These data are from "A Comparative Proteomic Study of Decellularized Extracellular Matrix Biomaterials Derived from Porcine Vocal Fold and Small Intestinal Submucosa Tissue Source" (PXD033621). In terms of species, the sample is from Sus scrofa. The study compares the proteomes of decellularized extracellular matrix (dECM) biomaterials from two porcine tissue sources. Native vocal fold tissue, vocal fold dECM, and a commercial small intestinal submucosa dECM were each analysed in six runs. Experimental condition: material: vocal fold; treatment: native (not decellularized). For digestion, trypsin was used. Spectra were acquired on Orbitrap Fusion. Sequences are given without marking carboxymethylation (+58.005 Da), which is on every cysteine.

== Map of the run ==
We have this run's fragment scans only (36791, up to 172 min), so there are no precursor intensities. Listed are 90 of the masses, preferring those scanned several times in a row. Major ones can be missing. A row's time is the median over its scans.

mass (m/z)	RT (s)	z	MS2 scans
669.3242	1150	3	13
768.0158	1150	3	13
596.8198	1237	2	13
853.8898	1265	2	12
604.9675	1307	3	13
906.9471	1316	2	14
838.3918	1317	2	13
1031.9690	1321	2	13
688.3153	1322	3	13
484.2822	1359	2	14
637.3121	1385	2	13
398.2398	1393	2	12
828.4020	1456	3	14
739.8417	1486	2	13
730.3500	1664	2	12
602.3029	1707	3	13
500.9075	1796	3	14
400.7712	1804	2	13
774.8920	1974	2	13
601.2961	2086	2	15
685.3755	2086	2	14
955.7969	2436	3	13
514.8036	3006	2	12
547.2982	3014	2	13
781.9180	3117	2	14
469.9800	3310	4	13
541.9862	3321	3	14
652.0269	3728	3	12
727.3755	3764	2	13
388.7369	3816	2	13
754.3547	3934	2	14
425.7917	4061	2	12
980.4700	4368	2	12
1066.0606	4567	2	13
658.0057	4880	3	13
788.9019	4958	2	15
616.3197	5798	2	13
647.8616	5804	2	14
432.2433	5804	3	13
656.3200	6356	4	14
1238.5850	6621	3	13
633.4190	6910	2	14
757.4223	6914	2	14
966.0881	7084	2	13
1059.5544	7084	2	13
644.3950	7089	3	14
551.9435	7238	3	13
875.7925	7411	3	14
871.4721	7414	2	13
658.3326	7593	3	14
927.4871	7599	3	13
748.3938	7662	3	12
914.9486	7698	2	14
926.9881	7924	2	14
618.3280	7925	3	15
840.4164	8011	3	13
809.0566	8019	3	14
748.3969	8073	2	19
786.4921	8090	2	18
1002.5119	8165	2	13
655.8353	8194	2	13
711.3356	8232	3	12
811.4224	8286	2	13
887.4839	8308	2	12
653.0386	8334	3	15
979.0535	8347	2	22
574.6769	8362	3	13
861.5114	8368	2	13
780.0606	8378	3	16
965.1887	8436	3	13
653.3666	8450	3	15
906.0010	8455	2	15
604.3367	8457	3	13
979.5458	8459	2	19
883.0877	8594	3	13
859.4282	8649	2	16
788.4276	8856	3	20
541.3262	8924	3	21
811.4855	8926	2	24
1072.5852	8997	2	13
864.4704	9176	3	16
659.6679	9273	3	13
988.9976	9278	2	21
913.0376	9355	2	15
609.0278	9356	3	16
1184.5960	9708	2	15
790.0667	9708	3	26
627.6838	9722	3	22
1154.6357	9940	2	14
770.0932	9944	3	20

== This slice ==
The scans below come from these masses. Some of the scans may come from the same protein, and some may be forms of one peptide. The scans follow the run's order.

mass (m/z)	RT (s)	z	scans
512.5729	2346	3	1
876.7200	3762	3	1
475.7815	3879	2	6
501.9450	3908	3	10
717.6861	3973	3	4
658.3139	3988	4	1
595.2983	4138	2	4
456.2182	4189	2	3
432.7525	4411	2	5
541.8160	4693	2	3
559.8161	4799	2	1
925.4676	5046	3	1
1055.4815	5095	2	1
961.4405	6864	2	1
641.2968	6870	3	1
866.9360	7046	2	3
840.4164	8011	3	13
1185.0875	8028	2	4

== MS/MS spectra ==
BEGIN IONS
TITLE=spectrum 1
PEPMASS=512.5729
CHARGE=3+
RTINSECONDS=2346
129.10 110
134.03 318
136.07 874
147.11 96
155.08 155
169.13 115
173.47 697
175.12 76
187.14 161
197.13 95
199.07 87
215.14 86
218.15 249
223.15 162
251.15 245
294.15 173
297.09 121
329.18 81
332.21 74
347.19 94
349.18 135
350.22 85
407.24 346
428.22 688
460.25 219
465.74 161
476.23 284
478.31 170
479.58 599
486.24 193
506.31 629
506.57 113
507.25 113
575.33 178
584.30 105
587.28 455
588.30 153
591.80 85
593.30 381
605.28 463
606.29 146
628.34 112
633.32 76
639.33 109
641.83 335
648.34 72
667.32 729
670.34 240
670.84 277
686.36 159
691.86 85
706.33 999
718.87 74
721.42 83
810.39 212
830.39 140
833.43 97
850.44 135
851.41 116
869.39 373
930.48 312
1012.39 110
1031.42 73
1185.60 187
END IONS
Peak annotations:
| m/z | ion |
|---|---|
| 706.33 | y6 |
| 136.07 | immonium Y |
| 667.32 | b6 |
| 506.31 | b5 |
| 605.28 | y5 |
| 869.39 | y7 |
| 407.24 | b4 |
| 476.23 | y4 |
| 218.15 | y2 |
| 251.15 | b2 |
| 478.31 | a5 |
| 223.15 | a2 |
| 830.39 | b7 |
| 506.57 | precursor-H2O^3 |
| 129.10 | y1-H2O |
| 1012.39 | y8-H2O |
| 639.33 | a6 |
| 147.11 | y1 |
| 347.19 | y3 |
| 350.22 | b3 |
| 329.18 | y3-H2O |
| 332.21 | b3-H2O |
Top candidate: HLVGVCYTEEEAK 99%
Source protein: Cytochrome c1, heme protein, mitochondrial (CYC1, A0A287AZF9)

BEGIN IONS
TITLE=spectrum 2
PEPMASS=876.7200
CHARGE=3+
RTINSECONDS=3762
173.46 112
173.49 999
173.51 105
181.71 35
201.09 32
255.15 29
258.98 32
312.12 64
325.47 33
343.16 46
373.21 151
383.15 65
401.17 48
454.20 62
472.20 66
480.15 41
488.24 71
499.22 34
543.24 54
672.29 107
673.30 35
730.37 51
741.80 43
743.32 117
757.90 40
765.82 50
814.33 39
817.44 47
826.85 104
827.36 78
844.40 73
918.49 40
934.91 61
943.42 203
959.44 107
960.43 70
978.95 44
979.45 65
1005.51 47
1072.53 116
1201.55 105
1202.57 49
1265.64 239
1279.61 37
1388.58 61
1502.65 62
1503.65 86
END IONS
Peak annotations:
| m/z | ion |
|---|---|
| 943.42 | y17^2 |
| 373.21 | y3 |
| 743.32 | b8 |
| 1072.53 | y9 |
| 672.29 | b7 |
| 959.44 | y8 |
| 1201.55 | y10 |
| 1503.65 | y13 iso1 |
| 844.40 | y7 |
| 488.24 | y4 |
| 472.20 | b5 |
| 383.15 | b4-H2O |
| 979.45 | y18^2 iso1 |
| 312.12 | b3-H2O |
| 1502.65 | y13 |
| 454.20 | b5-H2O |
| 934.91 | y17-NH3^2 |
| 543.24 | b6 |
| 730.37 | y6 |
| 401.17 | b4 |
| 343.16 | int LDN |
| 978.95 | y18^2 |
Top candidate: EEAAAAEAPASQN[Deamidated]GEELDNLEDPEK 95%
Source protein: mRNA(cytosine(6666)) deaminase (APOBEC2, A0A8D0XF77)

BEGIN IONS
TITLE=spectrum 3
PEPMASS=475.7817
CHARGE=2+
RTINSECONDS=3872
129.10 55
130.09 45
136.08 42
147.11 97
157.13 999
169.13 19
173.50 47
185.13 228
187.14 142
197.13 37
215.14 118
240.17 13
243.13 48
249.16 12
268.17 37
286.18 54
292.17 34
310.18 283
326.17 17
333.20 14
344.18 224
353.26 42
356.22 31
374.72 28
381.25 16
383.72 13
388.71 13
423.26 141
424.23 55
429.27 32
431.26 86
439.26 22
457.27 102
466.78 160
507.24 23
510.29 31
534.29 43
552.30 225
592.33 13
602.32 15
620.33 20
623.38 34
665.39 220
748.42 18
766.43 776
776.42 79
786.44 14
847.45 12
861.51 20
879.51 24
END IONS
Peak annotations:
| m/z | ion |
|---|---|
| 157.13 | a2 |
| 766.43 | y6 |
| 310.18 | y2 |
| 185.13 | b2 |
| 552.30 | y4 |
| 344.18 | int TLE |
| 665.39 | y5 |
| 466.78 | precursor-H2O^2 |
| 187.14 | int LT-CO |
| 423.26 | y3 |
| 215.14 | int LT |
| 457.27 | int LTLE |
| 147.11 | y1 |
| 431.26 | y7-H2O^2 |
| 129.10 | y1-H2O |
| 286.18 | b3 |
| 243.13 | int LE |
| 130.09 | y1-NH3 |
| 534.29 | y4-H2O |
| 136.08 | immonium Y |
| 197.13 | int LT-H2O |
| 268.17 | b3-H2O |
| 292.17 | y2-H2O |
| 623.38 | b6-H2O |
| 356.22 | int LEI |
| 510.29 | b5-H2O |
| 374.72 | y6-H2O^2 |
| 879.51 | y7 |
| 861.51 | y7-H2O |
| 748.42 | y6-H2O |
| 326.17 | int TLE-H2O |
| 381.25 | b4-H2O |
| 333.20 | y5^2 |
| 786.44 | b7-H2O |
| 383.72 | y6^2 |
Top candidate: ALTLEIYK 99%
Source protein: Creatine kinase M-type (CKM, Q5XLD3)

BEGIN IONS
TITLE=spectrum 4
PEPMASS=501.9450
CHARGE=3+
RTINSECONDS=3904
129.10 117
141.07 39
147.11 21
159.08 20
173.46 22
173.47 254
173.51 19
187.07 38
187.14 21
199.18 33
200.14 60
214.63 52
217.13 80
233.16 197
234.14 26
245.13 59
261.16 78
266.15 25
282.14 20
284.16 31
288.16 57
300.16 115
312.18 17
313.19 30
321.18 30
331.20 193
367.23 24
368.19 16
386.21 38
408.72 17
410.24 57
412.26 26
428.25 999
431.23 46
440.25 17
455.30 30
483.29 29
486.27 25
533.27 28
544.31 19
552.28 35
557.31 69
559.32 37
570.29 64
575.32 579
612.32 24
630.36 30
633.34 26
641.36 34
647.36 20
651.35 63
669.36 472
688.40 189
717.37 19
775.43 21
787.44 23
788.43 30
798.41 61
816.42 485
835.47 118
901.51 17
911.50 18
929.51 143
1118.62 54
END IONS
Peak annotations:
| m/z | ion |
|---|---|
| 428.25 | y4 |
| 575.32 | y5 |
| 816.42 | b8 |
| 669.36 | b7 |
| 233.16 | int FI-CO |
| 331.20 | y3 |
| 688.40 | y6 |
| 929.51 | b9 |
| 835.47 | y7 |
| 129.10 | y1-H2O |
| 217.13 | int FP-CO |
| 261.16 | int FI |
| 557.31 | y5-H2O |
| 570.29 | b6 |
| 651.35 | b7-H2O |
| 798.41 | b8-H2O |
| 200.14 | int AK |
| 245.13 | int FP |
| 410.24 | y4-H2O |
| 288.16 | y5^2 |
| 1118.62 | y10 |
| 214.63 | y4^2 |
| 431.23 | int PSVF |
| 386.21 | b4 |
| 187.07 | b2 |
| 552.28 | b6-H2O |
| 641.36 | a7 |
| 284.16 | int PSV |
| 788.43 | a8 |
| 313.19 | y3-H2O |
| 412.26 | int KPSV |
| 234.14 | y2 |
| 266.15 | int PSV-H2O |
| 147.11 | y1 |
| 282.14 | int PPS |
| 159.08 | a2 |
| 544.31 | int PSVFI |
| 911.50 | b9-H2O |
| 901.51 | a9 |
| 408.72 | b8^2 |
| 368.19 | b4-H2O |
Top candidate: ADAKPSVFIFPPSK 99%
Source protein: Ig-like domain-containing protein (A0A4X1W4H6)

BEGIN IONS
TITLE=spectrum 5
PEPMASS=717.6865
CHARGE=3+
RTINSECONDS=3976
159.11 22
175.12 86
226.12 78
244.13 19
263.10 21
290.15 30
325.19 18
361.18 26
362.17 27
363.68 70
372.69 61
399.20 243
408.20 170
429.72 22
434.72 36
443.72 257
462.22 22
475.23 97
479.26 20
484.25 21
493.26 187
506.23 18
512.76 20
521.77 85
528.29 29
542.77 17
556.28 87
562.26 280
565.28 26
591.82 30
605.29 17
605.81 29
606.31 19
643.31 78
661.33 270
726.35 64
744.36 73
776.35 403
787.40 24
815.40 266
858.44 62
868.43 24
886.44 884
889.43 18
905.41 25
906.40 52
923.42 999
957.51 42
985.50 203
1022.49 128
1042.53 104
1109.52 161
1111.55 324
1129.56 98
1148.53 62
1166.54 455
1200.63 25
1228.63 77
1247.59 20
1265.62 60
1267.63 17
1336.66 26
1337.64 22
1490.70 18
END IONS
Peak annotations:
| m/z | ion |
|---|---|
| 923.42 | y8 |
| 886.44 | b10 |
| 1166.54 | y11 |
| 776.35 | y7 |
| 1111.55 | b13-H2O |
| 562.26 | y5 |
| 661.33 | y6 |
| 815.40 | b9 |
| 443.72 | b10^2 |
| 399.20 | b9-H2O^2 |
| 985.50 | b11 |
| 493.26 | b11^2 |
| 408.20 | b9^2 |
| 1109.52 | y10 |
| 1022.49 | y9 |
| 1042.53 | b12 |
| 1129.56 | b13 |
| 475.23 | y4 |
| 556.28 | b13-H2O^2 |
| 175.12 | y1 |
| 521.77 | b12^2 |
| 226.12 | int TAA-H2O |
| 643.31 | b7 |
| 1228.63 | b14 |
| 744.36 | b8 |
| 363.68 | b8-H2O^2 |
| 726.35 | b8-H2O |
| 1148.53 | y11-H2O |
| 858.44 | a10 |
| 372.69 | b8^2 |
| 1265.62 | y12 |
| 906.40 | y8-NH3 |
| 957.51 | a11 |
| 434.72 | b10-H2O^2 |
| 290.15 | y2 |
| 528.29 | b6 |
| 605.81 | b14-H2O^2 |
| 362.17 | int VFD |
| 565.28 | b13^2 |
| 361.18 | y3 |
| 1336.66 | y13 |
| 1200.63 | a14 |
| 905.41 | y8-H2O |
| 868.43 | b10-H2O |
| 462.22 | y8^2 |
| 263.10 | int FD |
| 484.25 | b11-H2O^2 |
| 512.76 | b12-H2O^2 |
| 1247.59 | y12-H2O |
| 606.31 | b14-NH3^2 |
| 244.13 | int TAA |
Top candidate: RGTGGVDTAAVGSVFDVSNADR 99%
Source protein: Creatine kinase M-type (CKM, Q5XLD3)

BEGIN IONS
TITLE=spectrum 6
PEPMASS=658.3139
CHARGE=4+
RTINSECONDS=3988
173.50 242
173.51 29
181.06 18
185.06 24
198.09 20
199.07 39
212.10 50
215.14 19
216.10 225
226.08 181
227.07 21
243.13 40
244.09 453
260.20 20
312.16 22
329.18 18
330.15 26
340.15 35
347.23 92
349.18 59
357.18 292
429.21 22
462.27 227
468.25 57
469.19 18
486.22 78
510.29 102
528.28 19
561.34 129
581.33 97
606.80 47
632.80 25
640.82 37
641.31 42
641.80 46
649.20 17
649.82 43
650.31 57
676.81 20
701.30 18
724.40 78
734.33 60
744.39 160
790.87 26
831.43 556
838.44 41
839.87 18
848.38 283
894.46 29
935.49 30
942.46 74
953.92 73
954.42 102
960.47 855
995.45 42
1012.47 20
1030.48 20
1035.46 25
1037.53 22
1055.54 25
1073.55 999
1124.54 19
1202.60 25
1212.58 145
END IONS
Peak annotations: nothing assigned
Top candidate: no reliable match

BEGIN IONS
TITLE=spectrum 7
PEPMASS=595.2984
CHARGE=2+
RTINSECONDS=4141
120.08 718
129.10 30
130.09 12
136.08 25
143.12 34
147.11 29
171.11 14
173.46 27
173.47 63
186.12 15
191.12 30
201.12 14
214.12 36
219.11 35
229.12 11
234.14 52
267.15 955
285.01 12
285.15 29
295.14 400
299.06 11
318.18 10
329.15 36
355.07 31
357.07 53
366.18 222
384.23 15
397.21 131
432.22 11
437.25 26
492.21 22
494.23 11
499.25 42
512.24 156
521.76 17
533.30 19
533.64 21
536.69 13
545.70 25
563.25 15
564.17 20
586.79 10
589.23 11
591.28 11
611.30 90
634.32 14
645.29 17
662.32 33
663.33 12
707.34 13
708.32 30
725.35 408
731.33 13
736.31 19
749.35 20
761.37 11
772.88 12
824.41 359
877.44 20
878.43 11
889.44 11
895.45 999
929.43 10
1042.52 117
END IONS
Peak annotations:
| m/z | ion |
|---|---|
| 895.45 | y8 |
| 267.15 | a2 |
| 120.08 | immonium F |
| 725.35 | y6 |
| 295.14 | b2 |
| 824.41 | y7 |
| 366.18 | b3 |
| 512.24 | y4 |
| 397.21 | y3 |
| 1042.52 | y9 |
| 611.30 | y5 |
| 234.14 | y2 |
| 214.12 | int VN |
| 329.15 | int NVD |
| 219.11 | int FA |
| 143.12 | int AV-CO |
| 191.12 | int FA-CO |
| 708.32 | y6-NH3 |
| 129.10 | y1-H2O |
| 147.11 | y1 |
| 285.15 | int AVN |
| 136.08 | immonium Y |
| 492.21 | int NVDY |
| 877.44 | y8-H2O |
| 521.76 | y9^2 |
| 186.12 | int VN-CO |
| 384.23 | int AVNV |
| 171.11 | int AV |
| 707.34 | y6-H2O |
| 130.09 | y1-NH3 |
| 432.22 | int FAVN |
| 494.23 | y4-H2O |
| 318.18 | int FAV |
Top candidate: FFAVNVDYSK 99%
Source protein: Cytochrome c oxidase subunit NDUFA4 (A0A4X1TPE6)

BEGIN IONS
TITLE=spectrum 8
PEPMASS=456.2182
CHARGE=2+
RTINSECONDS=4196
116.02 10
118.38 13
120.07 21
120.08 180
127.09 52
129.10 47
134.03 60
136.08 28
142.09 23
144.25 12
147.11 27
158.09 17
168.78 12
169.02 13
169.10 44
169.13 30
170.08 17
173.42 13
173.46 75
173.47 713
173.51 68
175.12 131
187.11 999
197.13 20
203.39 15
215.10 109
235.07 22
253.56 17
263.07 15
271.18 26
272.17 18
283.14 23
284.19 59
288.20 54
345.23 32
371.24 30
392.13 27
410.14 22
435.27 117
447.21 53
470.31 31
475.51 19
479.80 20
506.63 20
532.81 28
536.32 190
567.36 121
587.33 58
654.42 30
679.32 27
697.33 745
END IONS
Peak annotations:
| m/z | ion |
|---|---|
| 187.11 | a2 |
| 697.33 | y5 |
| 536.32 | y4 |
| 120.08 | immonium F |
| 175.12 | y1 |
| 435.27 | y3 |
| 215.10 | b2 |
| 288.20 | y2 |
| 447.21 | precursor-H2O^2 |
| 679.32 | y5-H2O |
| 392.13 | int CTF-H2O |
| 271.18 | y2-NH3 |
| 235.07 | int CT-CO |
| 410.14 | int CTF |
| 158.09 | y1-NH3 |
| 263.07 | int CT |
Top candidate: DVCTFLR 99%
Source protein: Cytochrome c1, heme protein, mitochondrial (CYC1, A0A287AZF9)

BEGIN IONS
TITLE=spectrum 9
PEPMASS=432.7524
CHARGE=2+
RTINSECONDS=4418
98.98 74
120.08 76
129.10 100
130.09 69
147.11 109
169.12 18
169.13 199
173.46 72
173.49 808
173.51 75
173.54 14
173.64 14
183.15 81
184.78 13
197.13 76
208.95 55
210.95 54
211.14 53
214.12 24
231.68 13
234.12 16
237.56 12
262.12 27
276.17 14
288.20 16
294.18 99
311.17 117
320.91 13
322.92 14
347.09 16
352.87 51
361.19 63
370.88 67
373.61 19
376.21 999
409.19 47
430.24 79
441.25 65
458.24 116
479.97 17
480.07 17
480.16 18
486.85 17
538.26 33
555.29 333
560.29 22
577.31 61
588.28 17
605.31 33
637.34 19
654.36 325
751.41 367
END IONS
Peak annotations:
| m/z | ion |
|---|---|
| 376.21 | y6^2 |
| 751.41 | y6 |
| 555.29 | y4 |
| 654.36 | y5 |
| 169.13 | int PV-CO |
| 311.17 | int PVN |
| 458.24 | int PVNF |
| 147.11 | y1 |
| 129.10 | y1-H2O |
| 294.18 | y2 |
| 183.15 | a2 |
| 197.13 | int PV |
| 120.08 | immonium F |
| 130.09 | y1-NH3 |
| 441.25 | y3 |
| 361.19 | int VNF |
| 211.14 | b2 |
| 409.19 | int NFF |
| 538.26 | y4-NH3 |
| 262.12 | int NF |
| 214.12 | int VN |
| 637.34 | y5-NH3 |
| 234.12 | int NF-CO |
| 276.17 | y2-H2O |
Top candidate: LPVNFFK 99%
Source protein: mRNA(cytosine(6666)) deaminase (APOBEC2, A0A8D0XF77)

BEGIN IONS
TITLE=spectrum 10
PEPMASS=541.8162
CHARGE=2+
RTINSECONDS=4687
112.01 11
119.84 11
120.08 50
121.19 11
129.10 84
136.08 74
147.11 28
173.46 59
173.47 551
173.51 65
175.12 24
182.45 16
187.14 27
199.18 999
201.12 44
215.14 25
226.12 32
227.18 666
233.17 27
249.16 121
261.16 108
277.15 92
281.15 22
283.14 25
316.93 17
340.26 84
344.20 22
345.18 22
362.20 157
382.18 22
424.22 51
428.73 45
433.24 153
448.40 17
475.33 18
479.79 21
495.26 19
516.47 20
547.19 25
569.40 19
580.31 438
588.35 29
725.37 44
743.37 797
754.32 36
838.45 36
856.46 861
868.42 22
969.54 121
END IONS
Peak annotations:
| m/z | ion |
|---|---|
| 199.18 | a2 |
| 856.46 | y7 |
| 743.37 | y6 |
| 227.18 | b2 |
| 580.31 | y5 |
| 362.20 | y3 |
| 433.24 | y4 |
| 249.16 | int IY-CO |
| 969.54 | y8 |
| 261.16 | y2 |
| 277.15 | int IY |
| 340.26 | b3 |
| 129.10 | y1-H2O |
| 136.08 | immonium Y |
| 424.22 | int IYF |
| 120.08 | immonium F |
| 428.73 | y7^2 |
| 725.37 | y6-H2O |
| 838.45 | y7-H2O |
| 147.11 | y1 |
| 345.18 | y3-NH3 |
| 495.26 | int IYFA |
Top candidate: LLIYFATNK 99%
Source protein: a variant or close relative of Ig-like domain-containing protein (A0A4X1W4H6)

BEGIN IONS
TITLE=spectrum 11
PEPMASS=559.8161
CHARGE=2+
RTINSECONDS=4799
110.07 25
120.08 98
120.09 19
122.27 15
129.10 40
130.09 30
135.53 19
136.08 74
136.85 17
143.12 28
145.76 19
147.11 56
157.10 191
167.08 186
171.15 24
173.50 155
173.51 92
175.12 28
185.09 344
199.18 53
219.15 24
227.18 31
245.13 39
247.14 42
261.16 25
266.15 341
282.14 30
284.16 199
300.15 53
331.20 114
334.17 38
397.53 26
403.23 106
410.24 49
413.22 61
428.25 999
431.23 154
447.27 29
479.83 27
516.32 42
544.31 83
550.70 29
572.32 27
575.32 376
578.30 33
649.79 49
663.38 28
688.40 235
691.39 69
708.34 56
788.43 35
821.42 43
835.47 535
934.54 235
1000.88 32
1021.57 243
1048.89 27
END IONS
Relative to scan 4, this peptide measures about 385.20 Da lighter. The peaks in common include scan 4's y1, y3, y4, y5, y6 and y7. Moved by the same mass: scan 4's b6 to 185.09 (b2 here), b7 to 284.16 (b3 here), b8 to 431.23 (b4 here), b9 to 544.31 (b5 here).
Peak annotations:
| m/z | ion |
|---|---|
| 428.25 | y4 |
| 835.47 | y7 |
| 575.32 | y5 |
| 185.09 | b2 |
| 266.15 | b3-H2O |
| 1021.57 | y9 |
| 688.40 | y6 |
| 934.54 | y8 |
| 284.16 | b3 |
| 157.10 | a2 |
| 167.08 | b2-H2O |
| 431.23 | b4 |
| 331.20 | y3 |
| 403.23 | a4 |
| 120.08 | immonium F |
| 544.31 | b5 |
| 691.39 | b6 |
| 413.22 | b4-H2O |
| 147.11 | y1 |
| 410.24 | y4-H2O |
| 516.32 | a5 |
| 247.14 | int VF |
| 129.10 | y1-H2O |
| 245.13 | int FP |
| 334.17 | int SVF |
| 788.43 | b7 |
| 282.14 | int PPS |
| 130.09 | y1-NH3 |
| 261.16 | int FI |
| 219.15 | int VF-CO |
Top candidate: PSVFIFPPSK 99%
Source protein: Ig-like domain-containing protein (A0A4X1W4H6)

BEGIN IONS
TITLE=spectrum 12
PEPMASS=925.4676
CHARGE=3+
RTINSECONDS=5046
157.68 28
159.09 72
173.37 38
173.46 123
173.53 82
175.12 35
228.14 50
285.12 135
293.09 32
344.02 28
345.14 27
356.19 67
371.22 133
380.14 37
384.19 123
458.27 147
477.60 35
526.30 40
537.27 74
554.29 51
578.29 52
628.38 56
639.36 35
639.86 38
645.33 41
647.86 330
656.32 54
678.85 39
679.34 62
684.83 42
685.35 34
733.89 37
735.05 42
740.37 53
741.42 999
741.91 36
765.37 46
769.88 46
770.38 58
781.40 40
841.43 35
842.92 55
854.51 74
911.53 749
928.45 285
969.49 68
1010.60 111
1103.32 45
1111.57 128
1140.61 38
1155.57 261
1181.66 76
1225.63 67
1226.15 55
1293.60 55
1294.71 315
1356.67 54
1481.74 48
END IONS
Peak annotations: nothing assigned
Top candidate: unidentified

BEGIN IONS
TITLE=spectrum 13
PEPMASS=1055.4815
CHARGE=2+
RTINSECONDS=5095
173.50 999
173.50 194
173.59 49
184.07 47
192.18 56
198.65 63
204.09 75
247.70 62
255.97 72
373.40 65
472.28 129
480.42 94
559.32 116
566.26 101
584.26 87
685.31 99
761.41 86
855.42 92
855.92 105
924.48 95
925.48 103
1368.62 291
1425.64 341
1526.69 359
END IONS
Peak annotations:
| m/z | ion |
|---|---|
| 1526.69 | y13 |
| 1425.64 | y12 |
| 1368.62 | y11 |
| 472.28 | y4 |
| 559.32 | y5 |
| 925.48 | y8 iso1 |
| 566.26 | b6-H2O |
| 685.31 | b7 |
| 924.48 | y8 |
| 584.26 | b6 |
| 761.41 | y7 |
Top candidate: NPDGSITGPWCYTTSPTVR 90%
Source protein: Prothrombin (F2, Q19AZ8)

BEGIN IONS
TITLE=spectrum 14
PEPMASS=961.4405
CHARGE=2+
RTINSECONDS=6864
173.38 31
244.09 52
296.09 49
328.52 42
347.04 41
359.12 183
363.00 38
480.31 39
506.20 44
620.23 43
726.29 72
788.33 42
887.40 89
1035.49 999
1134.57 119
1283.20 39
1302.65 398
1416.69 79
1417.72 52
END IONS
Peak annotations:
| m/z | ion |
|---|---|
| 1035.49 | y8 |
| 1302.65 | y11 |
| 359.12 | b3 |
| 1134.57 | y9 |
| 887.40 | b8 |
| 1416.69 | y12 |
| 726.29 | y5 |
| 244.09 | b2 |
| 506.20 | b4 |
| 620.23 | b5 |
| 788.33 | b7 |
Top candidate: DQDFNPAVPLVENFCR 90%
Source protein: Prothrombin (F2, Q19AZ8)

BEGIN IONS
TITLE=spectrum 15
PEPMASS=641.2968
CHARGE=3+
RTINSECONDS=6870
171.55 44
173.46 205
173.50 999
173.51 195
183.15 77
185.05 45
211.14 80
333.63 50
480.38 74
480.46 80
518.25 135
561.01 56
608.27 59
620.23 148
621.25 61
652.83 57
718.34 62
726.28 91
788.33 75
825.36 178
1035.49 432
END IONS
The same neutral mass as scan 14, in a different charge state and at about the same time. Recurring here: scan 14's b5, b7, y5 and y8.
Peak annotations:
| m/z | ion |
|---|---|
| 1035.49 | y8 |
| 825.36 | y6 |
| 620.23 | b5 |
| 518.25 | y8^2 |
| 726.28 | y5 |
| 788.33 | b7 |
Top candidate: DQDFNPAVPLVENFCR 90%
Source protein: Prothrombin (F2, Q19AZ8)

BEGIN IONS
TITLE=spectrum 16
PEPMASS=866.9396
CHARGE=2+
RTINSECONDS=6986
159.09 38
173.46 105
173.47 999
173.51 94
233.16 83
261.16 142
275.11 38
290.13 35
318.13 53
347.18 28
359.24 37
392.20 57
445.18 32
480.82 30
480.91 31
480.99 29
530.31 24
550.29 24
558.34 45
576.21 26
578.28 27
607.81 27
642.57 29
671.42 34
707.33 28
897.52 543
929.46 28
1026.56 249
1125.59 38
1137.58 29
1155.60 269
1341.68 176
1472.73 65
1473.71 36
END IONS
Peak annotations:
| m/z | ion |
|---|---|
| 897.52 | y8 |
| 1155.60 | y10 |
| 1026.56 | y9 |
| 1341.68 | y11 |
| 261.16 | b2 |
| 233.16 | a2 |
| 1472.73 | y12 |
| 392.20 | b3 |
| 318.13 | int MW |
| 558.34 | y5 |
| 159.09 | immonium W |
| 359.24 | y3 |
| 290.13 | int MW-CO |
| 671.42 | y6 |
| 1137.58 | y10-H2O |
| 707.33 | b5 |
| 578.28 | b4 |
| 576.21 | int MWEE |
| 550.29 | a4 |
Top candidate: LFMWEEPEIQAALR 99%
Source protein: mRNA(cytosine(6666)) deaminase (APOBEC2, A0A8D0XF77)

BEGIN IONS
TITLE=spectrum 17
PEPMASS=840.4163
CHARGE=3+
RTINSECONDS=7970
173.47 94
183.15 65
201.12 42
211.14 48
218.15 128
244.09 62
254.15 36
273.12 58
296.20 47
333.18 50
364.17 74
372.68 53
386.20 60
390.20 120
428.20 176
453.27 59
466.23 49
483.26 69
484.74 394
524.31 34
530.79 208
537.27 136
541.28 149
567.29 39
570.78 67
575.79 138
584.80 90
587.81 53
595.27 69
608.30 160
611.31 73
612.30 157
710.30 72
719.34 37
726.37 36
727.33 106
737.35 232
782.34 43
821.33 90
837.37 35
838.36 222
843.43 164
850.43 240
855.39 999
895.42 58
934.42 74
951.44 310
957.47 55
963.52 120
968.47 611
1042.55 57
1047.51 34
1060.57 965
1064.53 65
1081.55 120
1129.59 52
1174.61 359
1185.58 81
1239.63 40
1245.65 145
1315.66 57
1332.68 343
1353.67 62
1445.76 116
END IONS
Peak annotations: nothing assigned
Top candidate: not identified

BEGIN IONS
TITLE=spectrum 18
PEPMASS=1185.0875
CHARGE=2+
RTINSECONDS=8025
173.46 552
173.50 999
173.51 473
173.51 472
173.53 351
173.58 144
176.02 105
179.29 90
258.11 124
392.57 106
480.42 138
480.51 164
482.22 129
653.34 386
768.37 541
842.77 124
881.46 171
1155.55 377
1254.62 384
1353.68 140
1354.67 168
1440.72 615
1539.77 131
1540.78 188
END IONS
Peak annotations:
| m/z | ion |
|---|---|
| 1440.72 | y12 |
| 768.37 | y6 |
| 653.34 | y5 |
| 1254.62 | y10 |
| 1155.55 | y9 |
| 1540.78 | y13 iso1 |
| 881.46 | y7 |
| 1354.67 | y11 iso1 |
| 1353.68 | y11 |
| 1539.77 | y13 |
| 482.22 | b4-H2O |
| 258.11 | b2 |
Top candidate: EQLETQTVSVVCLLN[Deamidated]SFFPR 90%
Source protein: Ig-like domain-containing protein (A0A4X1W4H6)

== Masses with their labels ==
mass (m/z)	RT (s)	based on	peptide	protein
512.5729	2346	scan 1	HLVGVCYTEEEAK	CYC1
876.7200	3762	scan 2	EEAAAAEAPASQN[Deamidated]GEELDNLEDPEK	APOBEC2
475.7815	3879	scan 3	ALTLEIYK	CKM
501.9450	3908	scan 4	ADAKPSVFIFPPSK	Ig-like domain-containing protein (A0A4X1W4H6)
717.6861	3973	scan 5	RGTGGVDTAAVGSVFDVSNADR	CKM
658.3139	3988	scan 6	unlabelled	-
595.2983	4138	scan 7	FFAVNVDYSK	Cytochrome c oxidase subunit NDUFA4 (A0A4X1TPE6)
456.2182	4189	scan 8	DVCTFLR	CYC1
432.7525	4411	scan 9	LPVNFFK	APOBEC2
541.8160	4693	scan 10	LLIYFATNK	a variant or close relative of Ig-like domain-containing protein (A0A4X1W4H6)
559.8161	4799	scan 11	PSVFIFPPSK	Ig-like domain-containing protein (A0A4X1W4H6)
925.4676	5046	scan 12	unlabelled	-
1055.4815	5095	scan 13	NPDGSITGPWCYTTSPTVR	F2
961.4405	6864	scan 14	DQDFNPAVPLVENFCR	F2
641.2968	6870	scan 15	DQDFNPAVPLVENFCR	F2
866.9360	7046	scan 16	LFMWEEPEIQAALR	APOBEC2
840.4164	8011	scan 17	unlabelled	-
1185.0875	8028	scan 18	EQLETQTVSVVCLLN[Deamidated]SFFPR	Ig-like domain-containing protein (A0A4X1W4H6)

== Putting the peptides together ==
- Scans 1 and 8: 2 peptides of Cytochrome c1, heme protein, mitochondrial (CYC1, A0A287AZF9). These scans cover residues 135-147 and 270-276 of its 326 residues.
- Scans 2, 9 and 16: 3 peptides of mRNA(cytosine(6666)) deaminase (APOBEC2, A0A8D0XF77). These scans cover residues 5-29, 47-53 and 154-167 of its 224 residues.
- Scans 3 and 5: 2 peptides of Creatine kinase M-type (CKM, Q5XLD3). These scans cover residues 33-40 and 320-341 of its 381 residues.
- Scans 4, 10, 11 and 18: 4 peptides of Ig-like domain-containing protein (A0A4X1W4H6) or of its close relatives.
- Scans 13, 14 and 15: 2 peptides of Prothrombin (F2, Q19AZ8). These scans cover residues 160-178 and 249-264 of its 623 residues.